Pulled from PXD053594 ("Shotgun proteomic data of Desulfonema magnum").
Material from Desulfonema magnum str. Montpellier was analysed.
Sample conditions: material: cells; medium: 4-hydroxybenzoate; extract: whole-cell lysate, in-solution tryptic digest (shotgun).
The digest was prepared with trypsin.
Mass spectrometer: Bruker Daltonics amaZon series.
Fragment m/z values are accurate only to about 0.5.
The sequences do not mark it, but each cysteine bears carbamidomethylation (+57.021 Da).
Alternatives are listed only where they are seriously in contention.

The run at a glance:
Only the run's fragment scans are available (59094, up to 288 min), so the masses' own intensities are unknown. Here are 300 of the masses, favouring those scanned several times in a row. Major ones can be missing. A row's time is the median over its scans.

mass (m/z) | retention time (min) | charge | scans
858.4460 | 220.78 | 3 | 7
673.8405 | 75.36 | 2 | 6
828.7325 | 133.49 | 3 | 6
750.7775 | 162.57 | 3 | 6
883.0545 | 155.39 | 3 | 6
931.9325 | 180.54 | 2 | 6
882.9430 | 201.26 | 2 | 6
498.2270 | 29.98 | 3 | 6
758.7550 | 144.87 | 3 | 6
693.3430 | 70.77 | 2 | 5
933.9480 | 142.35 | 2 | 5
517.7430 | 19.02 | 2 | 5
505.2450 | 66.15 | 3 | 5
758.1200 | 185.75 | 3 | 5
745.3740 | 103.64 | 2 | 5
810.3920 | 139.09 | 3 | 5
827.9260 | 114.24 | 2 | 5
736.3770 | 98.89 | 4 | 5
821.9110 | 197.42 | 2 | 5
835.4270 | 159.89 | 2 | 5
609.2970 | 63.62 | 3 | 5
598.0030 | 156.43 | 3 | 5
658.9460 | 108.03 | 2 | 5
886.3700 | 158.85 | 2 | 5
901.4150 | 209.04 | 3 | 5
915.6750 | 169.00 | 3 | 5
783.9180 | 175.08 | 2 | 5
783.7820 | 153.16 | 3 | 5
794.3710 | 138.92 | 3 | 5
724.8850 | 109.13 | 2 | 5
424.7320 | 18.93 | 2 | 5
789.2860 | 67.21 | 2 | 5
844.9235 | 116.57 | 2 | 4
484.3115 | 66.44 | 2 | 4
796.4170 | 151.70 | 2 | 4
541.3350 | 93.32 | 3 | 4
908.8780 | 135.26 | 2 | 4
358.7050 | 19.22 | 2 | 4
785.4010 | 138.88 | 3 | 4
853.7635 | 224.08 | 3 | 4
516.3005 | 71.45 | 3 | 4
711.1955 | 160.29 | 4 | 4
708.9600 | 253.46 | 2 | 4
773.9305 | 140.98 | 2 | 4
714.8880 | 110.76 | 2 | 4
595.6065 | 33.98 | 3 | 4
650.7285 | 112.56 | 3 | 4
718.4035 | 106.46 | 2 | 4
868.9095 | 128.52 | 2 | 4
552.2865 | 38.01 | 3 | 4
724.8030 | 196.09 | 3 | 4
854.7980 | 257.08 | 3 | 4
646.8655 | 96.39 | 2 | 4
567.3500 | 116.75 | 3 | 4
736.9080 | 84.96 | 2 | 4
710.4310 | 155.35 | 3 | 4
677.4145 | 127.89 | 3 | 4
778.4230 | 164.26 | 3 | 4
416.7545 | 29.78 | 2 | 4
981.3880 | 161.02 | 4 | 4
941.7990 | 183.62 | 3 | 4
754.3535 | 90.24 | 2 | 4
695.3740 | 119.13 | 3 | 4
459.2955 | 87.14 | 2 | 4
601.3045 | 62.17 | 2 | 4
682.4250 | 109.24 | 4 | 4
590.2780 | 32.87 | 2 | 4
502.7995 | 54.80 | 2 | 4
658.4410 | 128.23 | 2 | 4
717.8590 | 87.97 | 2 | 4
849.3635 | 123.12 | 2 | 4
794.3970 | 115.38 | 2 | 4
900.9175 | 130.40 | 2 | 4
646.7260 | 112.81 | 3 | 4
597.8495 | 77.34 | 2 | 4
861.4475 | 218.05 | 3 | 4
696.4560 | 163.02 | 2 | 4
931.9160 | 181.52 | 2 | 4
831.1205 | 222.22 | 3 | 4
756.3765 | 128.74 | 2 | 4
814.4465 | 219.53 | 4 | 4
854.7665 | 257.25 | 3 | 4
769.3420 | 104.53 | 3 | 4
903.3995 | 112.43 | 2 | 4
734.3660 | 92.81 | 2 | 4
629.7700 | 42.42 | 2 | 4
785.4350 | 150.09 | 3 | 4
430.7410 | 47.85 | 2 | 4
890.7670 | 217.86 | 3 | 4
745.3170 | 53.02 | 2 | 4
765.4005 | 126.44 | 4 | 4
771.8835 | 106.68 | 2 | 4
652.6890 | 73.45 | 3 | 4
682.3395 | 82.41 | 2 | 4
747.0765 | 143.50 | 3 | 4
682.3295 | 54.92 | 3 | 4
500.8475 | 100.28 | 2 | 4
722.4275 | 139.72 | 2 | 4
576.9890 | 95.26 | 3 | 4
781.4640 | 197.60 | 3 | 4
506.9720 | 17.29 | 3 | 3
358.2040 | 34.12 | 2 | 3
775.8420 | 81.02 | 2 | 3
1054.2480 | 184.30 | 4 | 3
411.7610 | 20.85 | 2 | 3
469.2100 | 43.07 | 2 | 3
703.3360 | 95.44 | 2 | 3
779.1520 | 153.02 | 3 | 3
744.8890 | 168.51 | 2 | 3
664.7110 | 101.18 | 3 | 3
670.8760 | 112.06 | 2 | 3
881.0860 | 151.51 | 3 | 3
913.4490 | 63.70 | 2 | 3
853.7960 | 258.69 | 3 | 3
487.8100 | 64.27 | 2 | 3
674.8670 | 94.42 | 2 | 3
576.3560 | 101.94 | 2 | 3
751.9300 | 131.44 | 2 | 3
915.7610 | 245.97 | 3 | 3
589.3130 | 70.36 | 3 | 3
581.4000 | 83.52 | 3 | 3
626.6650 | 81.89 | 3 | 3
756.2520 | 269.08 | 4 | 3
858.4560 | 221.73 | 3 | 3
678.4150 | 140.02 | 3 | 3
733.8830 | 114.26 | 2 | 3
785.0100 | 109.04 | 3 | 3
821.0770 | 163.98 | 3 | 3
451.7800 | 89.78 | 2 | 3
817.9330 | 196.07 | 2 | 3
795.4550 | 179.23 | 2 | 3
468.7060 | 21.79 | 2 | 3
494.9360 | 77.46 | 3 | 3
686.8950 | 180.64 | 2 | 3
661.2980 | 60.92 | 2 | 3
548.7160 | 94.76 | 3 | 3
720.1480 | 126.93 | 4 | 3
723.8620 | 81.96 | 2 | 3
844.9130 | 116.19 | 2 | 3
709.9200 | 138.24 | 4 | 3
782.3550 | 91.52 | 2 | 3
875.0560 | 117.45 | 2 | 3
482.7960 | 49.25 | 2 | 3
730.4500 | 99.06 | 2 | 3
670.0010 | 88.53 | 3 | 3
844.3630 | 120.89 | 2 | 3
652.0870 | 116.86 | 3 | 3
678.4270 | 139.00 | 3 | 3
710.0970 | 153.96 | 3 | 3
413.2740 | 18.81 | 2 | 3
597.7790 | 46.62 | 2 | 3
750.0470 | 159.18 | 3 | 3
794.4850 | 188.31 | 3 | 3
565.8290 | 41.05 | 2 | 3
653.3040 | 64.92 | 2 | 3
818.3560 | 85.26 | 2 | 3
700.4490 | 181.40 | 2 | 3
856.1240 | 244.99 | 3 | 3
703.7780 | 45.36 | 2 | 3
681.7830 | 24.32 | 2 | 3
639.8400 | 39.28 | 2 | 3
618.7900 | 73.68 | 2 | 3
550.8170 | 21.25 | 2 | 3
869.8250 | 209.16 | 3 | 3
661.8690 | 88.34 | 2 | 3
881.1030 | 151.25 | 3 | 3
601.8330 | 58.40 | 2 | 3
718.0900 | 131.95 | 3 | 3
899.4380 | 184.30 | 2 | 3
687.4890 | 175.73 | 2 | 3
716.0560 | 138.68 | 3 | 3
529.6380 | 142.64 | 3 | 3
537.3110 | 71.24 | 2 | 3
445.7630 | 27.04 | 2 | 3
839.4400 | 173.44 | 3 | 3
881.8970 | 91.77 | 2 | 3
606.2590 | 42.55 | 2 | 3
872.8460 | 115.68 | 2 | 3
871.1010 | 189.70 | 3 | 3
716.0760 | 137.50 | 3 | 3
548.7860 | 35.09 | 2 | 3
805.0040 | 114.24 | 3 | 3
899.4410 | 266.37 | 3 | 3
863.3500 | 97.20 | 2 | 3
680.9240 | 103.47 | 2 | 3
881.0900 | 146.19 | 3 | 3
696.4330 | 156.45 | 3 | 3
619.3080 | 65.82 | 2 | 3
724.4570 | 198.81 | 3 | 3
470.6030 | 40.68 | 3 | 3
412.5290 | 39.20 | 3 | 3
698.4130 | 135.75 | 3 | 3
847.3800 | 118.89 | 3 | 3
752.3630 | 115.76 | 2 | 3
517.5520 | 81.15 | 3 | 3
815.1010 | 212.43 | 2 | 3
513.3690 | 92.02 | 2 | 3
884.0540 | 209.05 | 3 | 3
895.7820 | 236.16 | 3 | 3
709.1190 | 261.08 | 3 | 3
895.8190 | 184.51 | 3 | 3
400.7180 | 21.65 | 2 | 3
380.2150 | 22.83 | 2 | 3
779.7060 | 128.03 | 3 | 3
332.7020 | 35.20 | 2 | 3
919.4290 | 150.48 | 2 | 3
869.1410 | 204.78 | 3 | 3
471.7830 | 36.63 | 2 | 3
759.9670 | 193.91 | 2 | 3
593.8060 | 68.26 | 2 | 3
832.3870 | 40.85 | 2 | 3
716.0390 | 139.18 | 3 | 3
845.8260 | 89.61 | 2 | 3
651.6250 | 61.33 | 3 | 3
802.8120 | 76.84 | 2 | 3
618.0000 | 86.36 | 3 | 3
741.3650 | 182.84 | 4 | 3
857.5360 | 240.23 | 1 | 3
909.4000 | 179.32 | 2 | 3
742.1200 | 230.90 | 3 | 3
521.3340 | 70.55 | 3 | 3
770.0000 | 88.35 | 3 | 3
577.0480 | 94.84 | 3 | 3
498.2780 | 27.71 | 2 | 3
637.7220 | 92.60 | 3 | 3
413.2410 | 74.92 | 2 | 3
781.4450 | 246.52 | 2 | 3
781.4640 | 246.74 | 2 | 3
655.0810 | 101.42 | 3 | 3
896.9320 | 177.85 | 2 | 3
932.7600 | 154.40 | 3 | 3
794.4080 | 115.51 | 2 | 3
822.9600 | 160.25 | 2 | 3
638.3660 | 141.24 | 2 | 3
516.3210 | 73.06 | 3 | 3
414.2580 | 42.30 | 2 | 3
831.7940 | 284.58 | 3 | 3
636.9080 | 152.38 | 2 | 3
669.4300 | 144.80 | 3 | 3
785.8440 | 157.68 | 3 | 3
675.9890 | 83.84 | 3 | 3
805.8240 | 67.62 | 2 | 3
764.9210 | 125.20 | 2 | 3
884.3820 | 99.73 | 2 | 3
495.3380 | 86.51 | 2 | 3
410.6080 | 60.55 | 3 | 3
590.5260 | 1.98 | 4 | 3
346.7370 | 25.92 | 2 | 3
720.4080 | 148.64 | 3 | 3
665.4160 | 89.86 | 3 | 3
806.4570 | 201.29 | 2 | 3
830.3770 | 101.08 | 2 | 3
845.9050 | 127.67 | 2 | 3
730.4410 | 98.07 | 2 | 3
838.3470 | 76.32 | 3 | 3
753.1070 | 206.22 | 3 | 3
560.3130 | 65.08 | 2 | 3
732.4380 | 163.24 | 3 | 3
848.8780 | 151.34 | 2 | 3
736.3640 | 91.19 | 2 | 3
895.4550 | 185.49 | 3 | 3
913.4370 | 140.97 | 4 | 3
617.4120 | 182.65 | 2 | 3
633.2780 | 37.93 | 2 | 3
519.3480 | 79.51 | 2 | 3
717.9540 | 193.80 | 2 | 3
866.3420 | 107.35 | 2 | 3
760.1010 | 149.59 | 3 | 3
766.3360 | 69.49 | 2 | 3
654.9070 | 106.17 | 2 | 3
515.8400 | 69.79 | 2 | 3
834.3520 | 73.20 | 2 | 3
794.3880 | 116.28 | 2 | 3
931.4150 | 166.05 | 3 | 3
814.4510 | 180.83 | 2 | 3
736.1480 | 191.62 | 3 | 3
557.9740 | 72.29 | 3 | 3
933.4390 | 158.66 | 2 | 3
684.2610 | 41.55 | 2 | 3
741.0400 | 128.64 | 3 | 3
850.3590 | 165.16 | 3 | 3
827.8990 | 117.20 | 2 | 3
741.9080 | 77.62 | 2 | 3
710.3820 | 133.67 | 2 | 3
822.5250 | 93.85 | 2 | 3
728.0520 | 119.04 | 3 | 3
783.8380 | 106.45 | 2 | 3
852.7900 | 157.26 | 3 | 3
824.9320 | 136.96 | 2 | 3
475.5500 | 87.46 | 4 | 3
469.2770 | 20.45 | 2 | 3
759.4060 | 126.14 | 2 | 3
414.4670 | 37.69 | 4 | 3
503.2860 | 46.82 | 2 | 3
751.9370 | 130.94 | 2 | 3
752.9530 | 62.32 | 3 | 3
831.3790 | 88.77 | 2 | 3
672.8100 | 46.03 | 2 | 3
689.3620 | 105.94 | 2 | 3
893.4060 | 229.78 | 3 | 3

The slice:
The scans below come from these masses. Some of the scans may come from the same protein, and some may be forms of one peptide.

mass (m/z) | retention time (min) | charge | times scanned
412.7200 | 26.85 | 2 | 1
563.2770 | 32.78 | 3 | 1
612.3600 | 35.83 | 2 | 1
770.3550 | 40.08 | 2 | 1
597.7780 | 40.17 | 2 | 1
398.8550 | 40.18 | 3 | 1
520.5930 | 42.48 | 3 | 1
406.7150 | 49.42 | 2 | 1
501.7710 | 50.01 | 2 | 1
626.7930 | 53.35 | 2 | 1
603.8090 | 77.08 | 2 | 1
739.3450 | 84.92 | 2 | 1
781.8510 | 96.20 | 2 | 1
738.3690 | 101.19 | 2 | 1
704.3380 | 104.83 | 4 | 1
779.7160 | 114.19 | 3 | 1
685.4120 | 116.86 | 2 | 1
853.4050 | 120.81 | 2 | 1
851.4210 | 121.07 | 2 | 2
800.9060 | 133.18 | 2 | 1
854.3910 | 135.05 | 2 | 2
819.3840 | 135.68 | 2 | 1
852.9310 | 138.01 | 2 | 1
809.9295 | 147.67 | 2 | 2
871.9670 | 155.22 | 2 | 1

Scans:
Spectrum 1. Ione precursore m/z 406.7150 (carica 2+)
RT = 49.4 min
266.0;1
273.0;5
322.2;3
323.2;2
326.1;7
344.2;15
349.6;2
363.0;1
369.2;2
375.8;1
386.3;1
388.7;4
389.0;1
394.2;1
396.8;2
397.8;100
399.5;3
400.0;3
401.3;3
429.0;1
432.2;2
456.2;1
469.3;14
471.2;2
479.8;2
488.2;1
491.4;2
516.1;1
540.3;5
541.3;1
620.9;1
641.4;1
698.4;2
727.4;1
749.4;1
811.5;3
Putative IDs:
#1 GGGTAFFR (confidence 99%)
Peak identities: 322.2 -> y2, 326.1 -> b5-H2O, 344.2 -> b5, 397.8 -> precursor-H2O++, 469.3 -> y3, 540.3 -> y4, 541.3 -> y4 13C

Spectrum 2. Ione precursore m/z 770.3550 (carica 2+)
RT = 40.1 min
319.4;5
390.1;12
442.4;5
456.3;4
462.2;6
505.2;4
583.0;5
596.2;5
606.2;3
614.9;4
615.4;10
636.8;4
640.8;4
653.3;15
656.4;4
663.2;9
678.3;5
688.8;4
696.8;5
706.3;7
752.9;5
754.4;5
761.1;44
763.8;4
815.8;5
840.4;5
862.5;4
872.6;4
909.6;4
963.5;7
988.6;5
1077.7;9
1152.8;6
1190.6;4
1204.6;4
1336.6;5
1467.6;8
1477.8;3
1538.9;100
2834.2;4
Putative IDs:
#1 YADLNTENYHDGK (confidence 99%)
Peak identities: 319.4 -> y3, 456.3 -> y4, 596.2 -> y10++, 653.3 -> y11++, 678.3 -> b6, 761.1 -> precursor-H2O++, 862.5 -> y7, 963.5 -> y8, 1077.7 -> y9, 1190.6 -> y10, 1204.6 -> b10-NH3, 1336.6 -> b11

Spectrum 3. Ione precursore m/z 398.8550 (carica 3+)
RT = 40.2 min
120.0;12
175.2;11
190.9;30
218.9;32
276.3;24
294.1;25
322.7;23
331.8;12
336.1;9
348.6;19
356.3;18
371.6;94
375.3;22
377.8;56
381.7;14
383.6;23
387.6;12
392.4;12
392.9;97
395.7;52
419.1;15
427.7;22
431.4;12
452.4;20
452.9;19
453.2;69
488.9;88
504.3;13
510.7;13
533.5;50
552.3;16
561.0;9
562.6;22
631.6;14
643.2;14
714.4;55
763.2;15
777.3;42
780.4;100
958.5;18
Putative IDs:
#1 AFDHTAVYDR (confidence 99%)
Peak identities: 120.0 -> Imm-F, 175.2 -> y1, 190.9 -> a2, 218.9 -> b2, 371.6 -> b7++, 375.3 -> y9+++, 392.9 -> precursor-H2O+++, 431.4 -> y7++, 453.2 -> y3 or b8++, 488.9 -> y8++, 510.7 -> b9++, 552.3 -> y4, 562.6 -> y9++, 643.2 -> b6

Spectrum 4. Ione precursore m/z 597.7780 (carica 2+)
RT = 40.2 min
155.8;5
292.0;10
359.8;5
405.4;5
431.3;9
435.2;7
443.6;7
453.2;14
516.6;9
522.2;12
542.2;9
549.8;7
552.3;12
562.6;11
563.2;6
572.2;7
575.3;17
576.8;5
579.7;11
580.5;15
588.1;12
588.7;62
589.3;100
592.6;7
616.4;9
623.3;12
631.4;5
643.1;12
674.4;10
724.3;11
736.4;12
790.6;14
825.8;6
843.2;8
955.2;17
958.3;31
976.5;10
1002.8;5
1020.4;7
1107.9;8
Putative IDs:
#1 AFDHTAVYDR (confidence 99%)
Peak identities: 431.3 -> y7++, 435.2 -> y3-H2O, 453.2 -> y3 or b4-H2O, 552.3 -> y4, 572.2 -> b5, 588.7 -> precursor-H2O++, 623.3 -> y5, 724.3 -> y6, 976.5 -> y8, 1020.4 -> b9

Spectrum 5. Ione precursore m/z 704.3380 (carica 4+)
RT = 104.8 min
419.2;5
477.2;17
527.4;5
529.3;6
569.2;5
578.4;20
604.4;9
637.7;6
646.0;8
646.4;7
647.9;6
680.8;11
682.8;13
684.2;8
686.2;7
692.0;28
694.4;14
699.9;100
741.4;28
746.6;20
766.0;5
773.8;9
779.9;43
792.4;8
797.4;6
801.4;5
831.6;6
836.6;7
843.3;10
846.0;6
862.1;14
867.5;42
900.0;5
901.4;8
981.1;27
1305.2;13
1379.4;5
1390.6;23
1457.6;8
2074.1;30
Putative IDs:
#1 LTDNSEHMEFRPGYGPEIYTGLCK (confidence 99%)
Peak identities: 477.2 -> y4, 529.3 -> b9++, 569.2 -> y10++, 578.4 -> y5, 680.8 -> b11++, 692.0 -> b18+++, 699.9 -> precursor-H2O++++, 741.4 -> y6, 746.6 -> b19+++, 779.9 -> b20+++, 797.4 -> b7, 836.6 -> y7-H2O, 867.5 -> y22+++, 901.4 -> y23+++, 981.1 -> b17++, 1457.6 -> b12, 2074.1 -> b18

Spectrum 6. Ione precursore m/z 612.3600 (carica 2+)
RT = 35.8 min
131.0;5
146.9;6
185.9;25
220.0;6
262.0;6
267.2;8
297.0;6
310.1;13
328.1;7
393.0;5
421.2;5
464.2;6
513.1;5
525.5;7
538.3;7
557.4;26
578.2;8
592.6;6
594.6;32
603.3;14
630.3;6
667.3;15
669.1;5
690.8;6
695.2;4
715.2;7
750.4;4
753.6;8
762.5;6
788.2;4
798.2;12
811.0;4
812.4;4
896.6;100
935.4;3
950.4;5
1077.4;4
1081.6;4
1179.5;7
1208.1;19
Putative IDs:
#1 AAGKPLEPVVDK (confidence 99%)
Peak identities: 146.9 -> y1, 262.0 -> y2, 310.1 -> b4-H2O, 328.1 -> b4, 538.3 -> b6, 557.4 -> y5, 603.3 -> precursor-H2O++, 667.3 -> b7, 896.6 -> y8, 1077.4 -> b11, 1081.6 -> y10

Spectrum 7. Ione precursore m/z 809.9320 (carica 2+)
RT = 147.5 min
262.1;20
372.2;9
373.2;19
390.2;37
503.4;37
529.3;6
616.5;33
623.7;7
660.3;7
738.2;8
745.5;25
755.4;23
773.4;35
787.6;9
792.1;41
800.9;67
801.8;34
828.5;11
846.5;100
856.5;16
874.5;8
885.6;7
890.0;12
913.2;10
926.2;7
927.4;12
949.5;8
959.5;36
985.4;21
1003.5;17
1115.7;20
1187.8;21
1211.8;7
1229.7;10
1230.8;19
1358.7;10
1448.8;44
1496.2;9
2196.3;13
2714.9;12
Putative IDs:
#1 VASSSDLITELLQDK (confidence 99%)
Peak identities: 262.1 -> y2, 372.2 -> y3-H2O, 373.2 -> y3-NH3, 390.2 -> y3, 503.4 -> y4, 529.3 -> b6-H2O, 616.5 -> y5, 660.3 -> b7, 745.5 -> y6, 755.4 -> b8-H2O, 773.4 -> b8, 800.9 -> precursor-H2O++, 828.5 -> y7-H2O, 846.5 -> y7, 856.5 -> b9-H2O, 874.5 -> b9, 959.5 -> y8, 985.4 -> b10-H2O, 1003.5 -> b10, 1187.8 -> y10, 1211.8 -> b12-H2O, 1229.7 -> b12, 1448.8 -> y13

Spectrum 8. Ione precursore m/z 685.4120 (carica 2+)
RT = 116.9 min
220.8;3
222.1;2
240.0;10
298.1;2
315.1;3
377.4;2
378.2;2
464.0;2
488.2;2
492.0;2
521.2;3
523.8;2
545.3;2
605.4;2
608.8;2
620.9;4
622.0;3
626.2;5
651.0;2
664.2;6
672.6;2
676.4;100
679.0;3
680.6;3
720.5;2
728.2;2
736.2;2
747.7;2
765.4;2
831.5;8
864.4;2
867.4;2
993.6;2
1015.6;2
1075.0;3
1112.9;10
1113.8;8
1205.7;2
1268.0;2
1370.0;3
Putative IDs:
#1 EKPAILIIDMVK (confidence 98%)
Peak identities: 240.0 -> b2-H2O, 521.2 -> b5-H2O, 605.4 -> y5, 620.9 -> y11++, 676.4 -> precursor-H2O++, 765.4 -> b7, 831.5 -> y7, 993.6 -> b9, 1112.9 -> y10, 1113.8 -> y10 13C

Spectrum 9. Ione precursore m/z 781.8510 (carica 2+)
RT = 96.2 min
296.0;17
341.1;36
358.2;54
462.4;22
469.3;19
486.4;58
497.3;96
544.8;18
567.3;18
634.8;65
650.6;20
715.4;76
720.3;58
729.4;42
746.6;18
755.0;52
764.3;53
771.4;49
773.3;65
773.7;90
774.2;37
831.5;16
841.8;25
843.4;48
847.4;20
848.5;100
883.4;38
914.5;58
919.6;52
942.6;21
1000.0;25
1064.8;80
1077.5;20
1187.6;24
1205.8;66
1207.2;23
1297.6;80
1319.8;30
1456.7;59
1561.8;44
Putative IDs:
#1 YMMAFAGAAYQNPK (confidence 99%)
Peak identities: 358.2 -> y3, 469.3 -> y4-NH3 or a4, 486.4 -> y4, 497.3 -> b4, 634.8 -> y12++, 715.4 -> b6, 720.3 -> y6, 773.3 -> precursor-H2O++, 773.7 -> precursor-NH3++, 831.5 -> y8-NH3, 843.4 -> b8, 848.5 -> y8, 914.5 -> b9, 919.6 -> y9, 1077.5 -> b10, 1187.6 -> b11-H2O, 1319.8 -> b12

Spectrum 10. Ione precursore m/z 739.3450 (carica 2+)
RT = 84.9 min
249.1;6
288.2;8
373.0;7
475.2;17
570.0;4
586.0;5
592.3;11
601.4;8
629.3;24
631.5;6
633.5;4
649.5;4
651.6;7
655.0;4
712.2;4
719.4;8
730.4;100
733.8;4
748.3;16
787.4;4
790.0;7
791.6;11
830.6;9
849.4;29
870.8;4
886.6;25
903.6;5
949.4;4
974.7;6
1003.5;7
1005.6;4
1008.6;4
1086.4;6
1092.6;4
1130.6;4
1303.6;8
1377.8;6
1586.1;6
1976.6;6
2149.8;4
Putative IDs:
#1 LYDEAGVTPEDIR (confidence 99%)
Peak identities: 249.1 -> a2, 288.2 -> y2, 592.3 -> b5, 601.4 -> y11++, 629.3 -> y5, 631.5 -> b6-H2O, 649.5 -> b6, 712.2 -> y6-H2O, 748.3 -> b7, 849.4 -> b8, 886.6 -> y8, 1086.4 -> y10, 1303.6 -> b12

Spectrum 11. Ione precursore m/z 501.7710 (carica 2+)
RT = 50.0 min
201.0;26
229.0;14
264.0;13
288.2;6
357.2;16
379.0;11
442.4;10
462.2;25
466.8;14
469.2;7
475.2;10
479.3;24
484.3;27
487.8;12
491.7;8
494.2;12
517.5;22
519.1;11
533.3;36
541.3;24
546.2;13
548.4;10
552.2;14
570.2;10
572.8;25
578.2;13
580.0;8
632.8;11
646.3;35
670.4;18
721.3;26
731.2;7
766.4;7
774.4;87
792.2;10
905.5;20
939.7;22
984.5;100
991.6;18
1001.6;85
Putative IDs:
#1 DIQLAEEGK (confidence 90%)
Peak identities: 201.0 -> a2, 229.0 -> b2, 357.2 -> b3, 462.2 -> y4, 533.3 -> y5, 541.3 -> b5, 646.3 -> y6, 670.4 -> b6, 774.4 -> y7

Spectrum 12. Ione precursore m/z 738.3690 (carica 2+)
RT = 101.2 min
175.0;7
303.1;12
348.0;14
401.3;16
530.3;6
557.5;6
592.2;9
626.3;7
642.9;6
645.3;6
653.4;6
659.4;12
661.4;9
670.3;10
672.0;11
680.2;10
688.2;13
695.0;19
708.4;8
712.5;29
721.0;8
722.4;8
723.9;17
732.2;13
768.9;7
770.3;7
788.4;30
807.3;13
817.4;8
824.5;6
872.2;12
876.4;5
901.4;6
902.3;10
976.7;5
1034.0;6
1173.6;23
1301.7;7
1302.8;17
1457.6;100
Putative IDs:
#1 SVEQMIEEQVQR (confidence 99%)
Peak identities: 303.1 -> y2, 530.3 -> y4, 557.5 -> b5-H2O, 645.3 -> y10++, 659.4 -> y5, 670.3 -> b6-H2O, 688.2 -> b6, 695.0 -> y11++, 770.3 -> y6-H2O, 788.4 -> y6, 817.4 -> b7, 901.4 -> y7, 1173.6 -> b10, 1301.7 -> b11

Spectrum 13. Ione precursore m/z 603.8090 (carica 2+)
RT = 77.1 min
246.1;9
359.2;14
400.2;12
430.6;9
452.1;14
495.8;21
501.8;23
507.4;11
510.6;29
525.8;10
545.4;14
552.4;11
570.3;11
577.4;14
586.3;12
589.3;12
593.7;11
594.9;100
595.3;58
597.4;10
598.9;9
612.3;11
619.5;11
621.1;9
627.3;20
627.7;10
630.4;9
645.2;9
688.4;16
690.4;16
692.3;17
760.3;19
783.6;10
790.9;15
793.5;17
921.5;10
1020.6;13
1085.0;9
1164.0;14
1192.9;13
Putative IDs:
#1 GEVQTDFALAR (confidence 99%)
Peak identities: 246.1 -> y2, 359.2 -> y3, 577.4 -> y5, 594.9 -> precursor-H2O++, 612.3 -> b6-H2O, 630.4 -> b6, 692.3 -> y6, 760.3 -> b7-NH3, 793.5 -> y7, 921.5 -> y8, 1020.6 -> y9

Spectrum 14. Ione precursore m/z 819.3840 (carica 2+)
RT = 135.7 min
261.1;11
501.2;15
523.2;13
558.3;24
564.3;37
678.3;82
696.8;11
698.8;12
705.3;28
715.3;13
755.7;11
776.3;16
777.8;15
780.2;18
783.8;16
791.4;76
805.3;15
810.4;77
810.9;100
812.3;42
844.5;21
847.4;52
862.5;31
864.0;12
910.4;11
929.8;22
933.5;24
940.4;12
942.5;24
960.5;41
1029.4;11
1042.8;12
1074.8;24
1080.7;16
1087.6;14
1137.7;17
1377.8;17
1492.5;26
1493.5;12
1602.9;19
Putative IDs:
#1 AGWWGFAALNTSDNK (confidence 99%)
Peak identities: 261.1 -> y2, 501.2 -> b4, 558.3 -> b5, 564.3 -> y5, 678.3 -> y6, 705.3 -> b6, 755.7 -> y13++, 776.3 -> b7, 783.8 -> y14++, 791.4 -> y7, 810.4 -> precursor-H2O++, 844.5 -> y8-H2O, 847.4 -> b8, 862.5 -> y8, 933.5 -> y9, 942.5 -> b9-H2O, 960.5 -> b9, 1080.7 -> y10, 1137.7 -> y11, 1377.8 -> b13

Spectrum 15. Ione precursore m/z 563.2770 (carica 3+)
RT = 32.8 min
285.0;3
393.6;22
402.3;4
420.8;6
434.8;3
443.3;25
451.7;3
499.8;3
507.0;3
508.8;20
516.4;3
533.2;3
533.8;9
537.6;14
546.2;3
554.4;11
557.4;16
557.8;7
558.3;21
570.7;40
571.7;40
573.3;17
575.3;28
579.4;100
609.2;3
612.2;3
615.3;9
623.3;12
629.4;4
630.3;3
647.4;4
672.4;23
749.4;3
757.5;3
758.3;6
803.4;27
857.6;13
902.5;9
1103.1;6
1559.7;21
Putative IDs:
#1 KGSAAAHYVMGGPTANR (confidence 99%)
Peak identities: 402.3 -> y8++, 451.7 -> y9++, 499.8 -> b10-H2O++, 508.8 -> b10++, 533.2 -> y10++, 537.6 -> b11++, 558.3 -> y5, 615.3 -> y6, 623.3 -> b7, 672.4 -> y7, 757.5 -> b16++, 803.4 -> y8, 902.5 -> y9, 1559.7 -> y16

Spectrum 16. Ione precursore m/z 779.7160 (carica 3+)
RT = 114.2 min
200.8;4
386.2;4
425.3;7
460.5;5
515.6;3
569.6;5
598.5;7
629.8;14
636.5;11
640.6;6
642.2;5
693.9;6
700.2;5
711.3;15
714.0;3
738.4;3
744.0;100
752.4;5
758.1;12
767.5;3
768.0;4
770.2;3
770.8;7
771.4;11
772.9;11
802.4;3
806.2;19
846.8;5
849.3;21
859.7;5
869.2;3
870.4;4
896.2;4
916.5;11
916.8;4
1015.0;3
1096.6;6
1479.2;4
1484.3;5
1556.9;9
Putative IDs:
#1 VTPVNESPEIQNIGGDYVDYK (confidence 90%)
Peak identities: 425.3 -> y3, 515.6 -> y9++, 636.5 -> y11++, 640.6 -> b6, 711.3 -> b13++, 802.4 -> y6, 806.2 -> y14++, 849.3 -> y15++, 859.7 -> y7, 916.5 -> y8

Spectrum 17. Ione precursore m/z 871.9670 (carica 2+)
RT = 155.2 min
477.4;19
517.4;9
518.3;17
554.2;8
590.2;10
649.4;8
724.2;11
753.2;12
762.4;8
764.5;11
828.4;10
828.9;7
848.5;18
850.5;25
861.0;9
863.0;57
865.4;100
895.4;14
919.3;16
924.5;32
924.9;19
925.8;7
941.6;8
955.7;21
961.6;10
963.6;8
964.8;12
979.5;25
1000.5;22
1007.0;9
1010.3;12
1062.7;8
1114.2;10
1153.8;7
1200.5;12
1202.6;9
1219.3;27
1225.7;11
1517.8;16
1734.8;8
Putative IDs:
#1 ILHILTADIAEAFGMK (confidence 90%)
Peak identities: 477.4 -> b4, 590.2 -> b5, 753.2 -> y7, 762.4 -> b7, 863.0 -> precursor-H2O++

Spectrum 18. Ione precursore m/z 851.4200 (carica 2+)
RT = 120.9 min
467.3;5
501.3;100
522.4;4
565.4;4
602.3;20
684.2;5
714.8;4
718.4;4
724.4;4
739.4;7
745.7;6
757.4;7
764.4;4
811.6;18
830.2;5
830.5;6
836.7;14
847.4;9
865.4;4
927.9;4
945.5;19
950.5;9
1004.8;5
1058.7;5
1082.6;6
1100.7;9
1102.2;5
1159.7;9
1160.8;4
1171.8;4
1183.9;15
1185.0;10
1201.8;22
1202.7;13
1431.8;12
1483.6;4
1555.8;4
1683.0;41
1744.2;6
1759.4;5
Putative IDs:
#1 LAAMGVTIDDLTPEQK (confidence 90%)
Peak identities: 501.3 -> y4, 602.3 -> y5, 739.4 -> b8-H2O, 757.4 -> b8, 830.5 -> y7, 945.5 -> y8, 1058.7 -> y9, 1082.6 -> b11-H2O, 1100.7 -> b11, 1159.7 -> y10, 1160.8 -> y10 13C, 1183.9 -> b12-H2O, 1185.0 -> b12-H2O 13C, 1201.8 -> b12, 1202.7 -> b12 13C, 1555.8 -> b15

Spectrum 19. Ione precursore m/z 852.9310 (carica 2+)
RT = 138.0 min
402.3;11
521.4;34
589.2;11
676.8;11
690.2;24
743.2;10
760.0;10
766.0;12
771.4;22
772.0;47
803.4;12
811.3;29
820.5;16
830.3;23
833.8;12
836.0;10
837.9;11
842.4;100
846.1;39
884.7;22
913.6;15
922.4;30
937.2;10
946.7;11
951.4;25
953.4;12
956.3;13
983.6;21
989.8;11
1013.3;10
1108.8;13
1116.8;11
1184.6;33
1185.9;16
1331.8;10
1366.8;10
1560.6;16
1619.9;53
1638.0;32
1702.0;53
Putative IDs:
#1 DAAYVSDVTYVFVQK (confidence 99%)
Peak identities: 521.4 -> y4, 589.2 -> b6-H2O, 760.0 -> y13++, 803.4 -> b8-H2O, 884.7 -> y7, 922.4 -> b9, 983.6 -> y8, 1184.6 -> b11, 1185.9 -> y10, 1331.8 -> b12

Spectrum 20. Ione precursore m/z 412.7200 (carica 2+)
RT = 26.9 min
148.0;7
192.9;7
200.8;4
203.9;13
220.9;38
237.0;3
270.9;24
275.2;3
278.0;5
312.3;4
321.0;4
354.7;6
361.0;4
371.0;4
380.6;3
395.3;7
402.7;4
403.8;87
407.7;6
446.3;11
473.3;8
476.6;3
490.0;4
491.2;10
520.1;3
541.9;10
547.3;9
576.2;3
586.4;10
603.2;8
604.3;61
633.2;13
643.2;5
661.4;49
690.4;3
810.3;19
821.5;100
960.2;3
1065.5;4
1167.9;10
Putative IDs:
#1 YGGTEIGK (confidence 99%)
Peak identities: 203.9 -> y2, 220.9 -> b2, 278.0 -> b3, 361.0 -> b4-H2O, 403.8 -> precursor-H2O++, 446.3 -> y4, 491.2 -> b5-NH3, 547.3 -> y5, 586.4 -> y6-H2O, 603.2 -> b6-H2O, 604.3 -> y6, 661.4 -> y7

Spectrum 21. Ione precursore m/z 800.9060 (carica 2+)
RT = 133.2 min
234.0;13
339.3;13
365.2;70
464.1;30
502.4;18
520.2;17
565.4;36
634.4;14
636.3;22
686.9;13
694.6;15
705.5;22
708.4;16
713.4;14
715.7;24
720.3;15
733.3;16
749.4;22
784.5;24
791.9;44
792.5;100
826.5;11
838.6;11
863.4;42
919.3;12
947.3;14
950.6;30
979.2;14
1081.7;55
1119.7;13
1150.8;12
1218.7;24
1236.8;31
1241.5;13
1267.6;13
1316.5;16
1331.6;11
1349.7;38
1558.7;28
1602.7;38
Putative IDs:
#1 LGYSVMSNLATVMSK (confidence 99%)
Peak identities: 234.0 -> y2, 365.2 -> y3, 464.1 -> y4, 502.4 -> b5-H2O, 520.2 -> b5, 565.4 -> y5, 634.4 -> y12++, 636.3 -> y6, 720.3 -> b7-H2O, 749.4 -> y7, 791.9 -> precursor-H2O++, 863.4 -> y8, 947.3 -> b9-H2O, 950.6 -> y9, 1081.7 -> y10, 1119.7 -> b11-H2O, 1218.7 -> b12-H2O, 1236.8 -> b12, 1267.6 -> y12, 1349.7 -> b13-H2O

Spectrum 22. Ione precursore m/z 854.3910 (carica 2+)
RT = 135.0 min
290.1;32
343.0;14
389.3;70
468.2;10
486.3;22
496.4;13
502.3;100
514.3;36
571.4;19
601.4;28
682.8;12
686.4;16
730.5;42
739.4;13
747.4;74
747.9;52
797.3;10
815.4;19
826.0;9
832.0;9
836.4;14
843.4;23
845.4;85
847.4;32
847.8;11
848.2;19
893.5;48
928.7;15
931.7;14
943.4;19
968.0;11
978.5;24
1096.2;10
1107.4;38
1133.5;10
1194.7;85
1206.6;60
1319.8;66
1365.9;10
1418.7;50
Putative IDs:
#1 DVEGLGDEYEVLVDR (confidence 99%)
Peak identities: 290.1 -> y2, 389.3 -> y3, 486.3 -> a5, 496.4 -> b5-H2O, 502.3 -> y4, 514.3 -> b5, 571.4 -> b6, 601.4 -> y5, 682.8 -> y12++, 686.4 -> b7, 730.5 -> y6, 747.4 -> y13++, 797.3 -> y14++ or b8-H2O, 815.4 -> b8, 845.4 -> precursor-H2O++, 893.5 -> y7, 978.5 -> b9, 1107.4 -> b10, 1194.7 -> y10, 1206.6 -> b11, 1319.8 -> b12, 1418.7 -> b13

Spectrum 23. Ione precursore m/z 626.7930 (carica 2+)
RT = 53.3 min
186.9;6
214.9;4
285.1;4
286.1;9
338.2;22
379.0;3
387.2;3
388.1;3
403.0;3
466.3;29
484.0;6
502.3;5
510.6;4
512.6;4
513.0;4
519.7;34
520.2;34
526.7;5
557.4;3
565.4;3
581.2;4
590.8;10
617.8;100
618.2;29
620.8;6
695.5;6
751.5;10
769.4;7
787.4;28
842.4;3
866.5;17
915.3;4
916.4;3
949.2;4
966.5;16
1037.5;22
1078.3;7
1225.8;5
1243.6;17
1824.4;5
Putative IDs:
#1 DVATDEGVQYR (confidence 99%)
Peak identities: 286.1 -> b3, 338.2 -> y2, 387.2 -> b4, 466.3 -> y3, 502.3 -> b5, 520.2 -> y9++, 565.4 -> y4, 617.8 -> precursor-H2O++, 751.5 -> y6, 769.4 -> b8-H2O, 787.4 -> b8, 866.5 -> y7, 915.3 -> b9

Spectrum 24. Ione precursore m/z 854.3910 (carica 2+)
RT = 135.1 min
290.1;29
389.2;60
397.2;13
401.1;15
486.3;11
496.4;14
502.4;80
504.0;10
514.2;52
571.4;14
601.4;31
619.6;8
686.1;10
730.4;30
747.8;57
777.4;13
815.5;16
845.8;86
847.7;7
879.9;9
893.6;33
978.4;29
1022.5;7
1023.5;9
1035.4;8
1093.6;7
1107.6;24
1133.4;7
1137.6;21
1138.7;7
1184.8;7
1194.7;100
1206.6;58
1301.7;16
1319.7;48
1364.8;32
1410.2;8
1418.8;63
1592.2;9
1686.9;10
The same precursor as scan 22 and at about the same time. The peaks in common include that scan's y2, y3, y4, y5, y6, y7, y10 and y13++.
Putative IDs:
#1 DVEGLGDEYEVLVDR (confidence 99%)
Peak identities: 290.1 -> y2, 389.2 -> y3, 401.1 -> b4, 486.3 -> a5, 496.4 -> b5-H2O, 502.4 -> y4, 514.2 -> b5, 571.4 -> b6, 601.4 -> y5, 686.1 -> b7, 730.4 -> y6, 747.8 -> y13++, 815.5 -> b8, 845.8 -> precursor-H2O++, 893.6 -> y7, 978.4 -> b9, 1022.5 -> y8, 1107.6 -> b10, 1137.6 -> y9, 1138.7 -> y9 13C, 1194.7 -> y10, 1206.6 -> b11, 1301.7 -> b12-H2O, 1319.7 -> b12, 1364.8 -> y12, 1418.8 -> b13

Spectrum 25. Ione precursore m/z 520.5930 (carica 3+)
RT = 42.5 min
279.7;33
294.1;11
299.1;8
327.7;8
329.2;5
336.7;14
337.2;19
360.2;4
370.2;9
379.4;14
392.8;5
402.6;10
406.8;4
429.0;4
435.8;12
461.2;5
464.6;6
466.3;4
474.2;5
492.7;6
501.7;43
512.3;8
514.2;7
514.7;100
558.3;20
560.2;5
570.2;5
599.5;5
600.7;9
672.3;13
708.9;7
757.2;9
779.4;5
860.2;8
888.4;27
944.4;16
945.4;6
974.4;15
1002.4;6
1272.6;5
Against scan 15, this peptide measures about 128.05 Da lighter. Shared peaks include scan 15's y5, y7 and y8++.
Putative IDs:
#1 GSAAAHYVMGGPTANR (confidence 90%)
Peak identities: 279.7 -> y5++, 336.7 -> y7++, 360.2 -> y3, 370.2 -> b8-H2O++, 379.4 -> b8++, 402.6 -> y8++, 435.8 -> b9-H2O++, 461.2 -> y4, 492.7 -> b11-H2O++, 501.7 -> b11++, 514.7 -> precursor-H2O+++, 558.3 -> y5, 600.7 -> b13++, 672.3 -> y7, 888.4 -> b9, 945.4 -> b10, 974.4 -> a11, 1002.4 -> b11

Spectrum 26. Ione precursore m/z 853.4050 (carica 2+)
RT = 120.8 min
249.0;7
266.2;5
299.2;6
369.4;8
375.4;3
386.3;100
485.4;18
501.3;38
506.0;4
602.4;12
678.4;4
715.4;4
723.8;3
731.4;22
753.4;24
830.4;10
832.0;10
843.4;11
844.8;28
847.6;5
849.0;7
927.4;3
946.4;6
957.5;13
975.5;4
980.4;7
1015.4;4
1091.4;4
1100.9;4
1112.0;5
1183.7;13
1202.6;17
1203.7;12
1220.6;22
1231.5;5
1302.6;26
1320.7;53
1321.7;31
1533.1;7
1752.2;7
Putative IDs:
#1 SIVGEENFVDMVPNR (confidence 99%)
Peak identities: 386.3 -> y3, 485.4 -> y4, 731.4 -> y6, 753.4 -> y13++, 830.4 -> y7, 957.5 -> b9-H2O, 975.5 -> b9, 1202.6 -> y10-H2O, 1203.7 -> y10-H2O 13C, 1220.6 -> y10, 1302.6 -> b12-H2O, 1320.7 -> b12, 1321.7 -> b12 13C

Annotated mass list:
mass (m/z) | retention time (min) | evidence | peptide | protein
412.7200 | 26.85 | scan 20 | YGGTEIGK | Cadherin domain-containing protein, DUF4347 (A0A975BLU0)
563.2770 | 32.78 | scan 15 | KGSAAAHYVMGGPTANR | gcdA
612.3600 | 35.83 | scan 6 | AAGKPLEPVVDK | gcdA
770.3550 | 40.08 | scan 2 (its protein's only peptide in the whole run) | YADLNTENYHDGK | PilZ domain-containing protein (A0A975BNI2) (rests on one peptide)
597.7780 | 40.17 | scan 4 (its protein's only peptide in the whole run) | AFDHTAVYDR | MGS domain-containing protein (A0A975GKL2) (rests on one peptide)
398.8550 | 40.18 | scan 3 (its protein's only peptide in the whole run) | AFDHTAVYDR | MGS domain-containing protein (A0A975GKL2) (rests on one peptide)
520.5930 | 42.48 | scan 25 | GSAAAHYVMGGPTANR | gcdA
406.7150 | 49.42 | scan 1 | GGGTAFFR | gcdA
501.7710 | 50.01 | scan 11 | DIQLAEEGK | ahcY
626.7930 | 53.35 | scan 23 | DVATDEGVQYR | GAF domain-containing protein (A0A975BN32)
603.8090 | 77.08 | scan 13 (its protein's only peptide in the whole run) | GEVQTDFALAR | NADH-quinone oxidoreductase (A0A975BMF8) (rests on one peptide)
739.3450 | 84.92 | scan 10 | LYDEAGVTPEDIR | Phenylacetate-coenzyme A ligase family protein (A0A975BG11)
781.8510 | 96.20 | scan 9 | YMMAFAGAAYQNPK | gcdA
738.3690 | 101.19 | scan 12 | SVEQMIEEQVQR | Cytidylate kinase-like family protein (A0A975BMJ2)
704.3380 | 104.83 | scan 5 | LTDNSEHMEFRPGYGPEIYTGLCK | gcdA
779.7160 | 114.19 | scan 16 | VTPVNESPEIQNIGGDYVDYK | Cadherin domain-containing protein, DUF4347 (A0A975BLU0)
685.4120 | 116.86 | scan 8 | EKPAILIIDMVK | Isochorismatase family protein (A0A975BQG8)
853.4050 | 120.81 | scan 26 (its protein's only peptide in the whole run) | SIVGEENFVDMVPNR | Cysteine-rich domain-containing protein (A0A975BLC7) (rests on one peptide)
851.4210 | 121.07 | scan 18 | LAAMGVTIDDLTPEQK | ahcY
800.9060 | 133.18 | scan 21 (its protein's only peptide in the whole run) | LGYSVMSNLATVMSK | Cyclic nucleotide-binding domain-containing protein (A0A975BM04) (rests on one peptide)
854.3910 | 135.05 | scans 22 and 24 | DVEGLGDEYEVLVDR | Phenylacetate-coenzyme A ligase family protein (A0A975BG11)
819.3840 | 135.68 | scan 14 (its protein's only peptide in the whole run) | AGWWGFAALNTSDNK | DUF4198 (A0A975GMF4) (rests on one peptide)
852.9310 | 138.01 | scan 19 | DAAYVSDVTYVFVQK | Double cache domain-containing protein (A0A975BX67)
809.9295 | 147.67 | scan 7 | VASSSDLITELLQDK | Isochorismatase family protein (A0A975BQG8)
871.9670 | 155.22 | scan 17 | ILHILTADIAEAFGMK | GAF domain-containing protein (A0A975BN32)

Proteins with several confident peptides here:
- Scans 1, 5, 6, 9, 15 and 25: 6 peptides of Glutaconyl-CoA decarboxylase, subunit alpha (gcdA, A0A975BV09). These scans cover residues 165-172, 328-351, 451-467, 502-513 and 548-561 of its 577 residues.
- Scans 7 and 8: 2 peptides of Isochorismatase family protein (dnm_055640, A0A975BQG8). These scans cover residues 7-18 and 182-196 of its 196 residues.
- Scans 10, 22 and 24: 2 peptides of Phenylacetate-coenzyme A ligase family protein (dnm_007510, A0A975BG11). These scans cover residues 45-57 and 363-377 of its 443 residues.
- Scans 11 and 18: 2 peptides of Adenosylhomocysteinase (ahcY, A0A975GNU8). These scans cover residues 7-15 and 393-408 of its 418 residues.
- Scans 16 and 20: 2 peptides of Cadherin domain-containing protein, DUF4347 (dnm_038860, A0A975BLU0). These scans cover residues 2910-2930 and 5753-5760 of its 6794 residues.
- Scans 17 and 23: 2 peptides of GAF domain-containing protein (dnm_047760, A0A975BN32). These scans cover residues 191-206 and 420-430 of its 512 residues.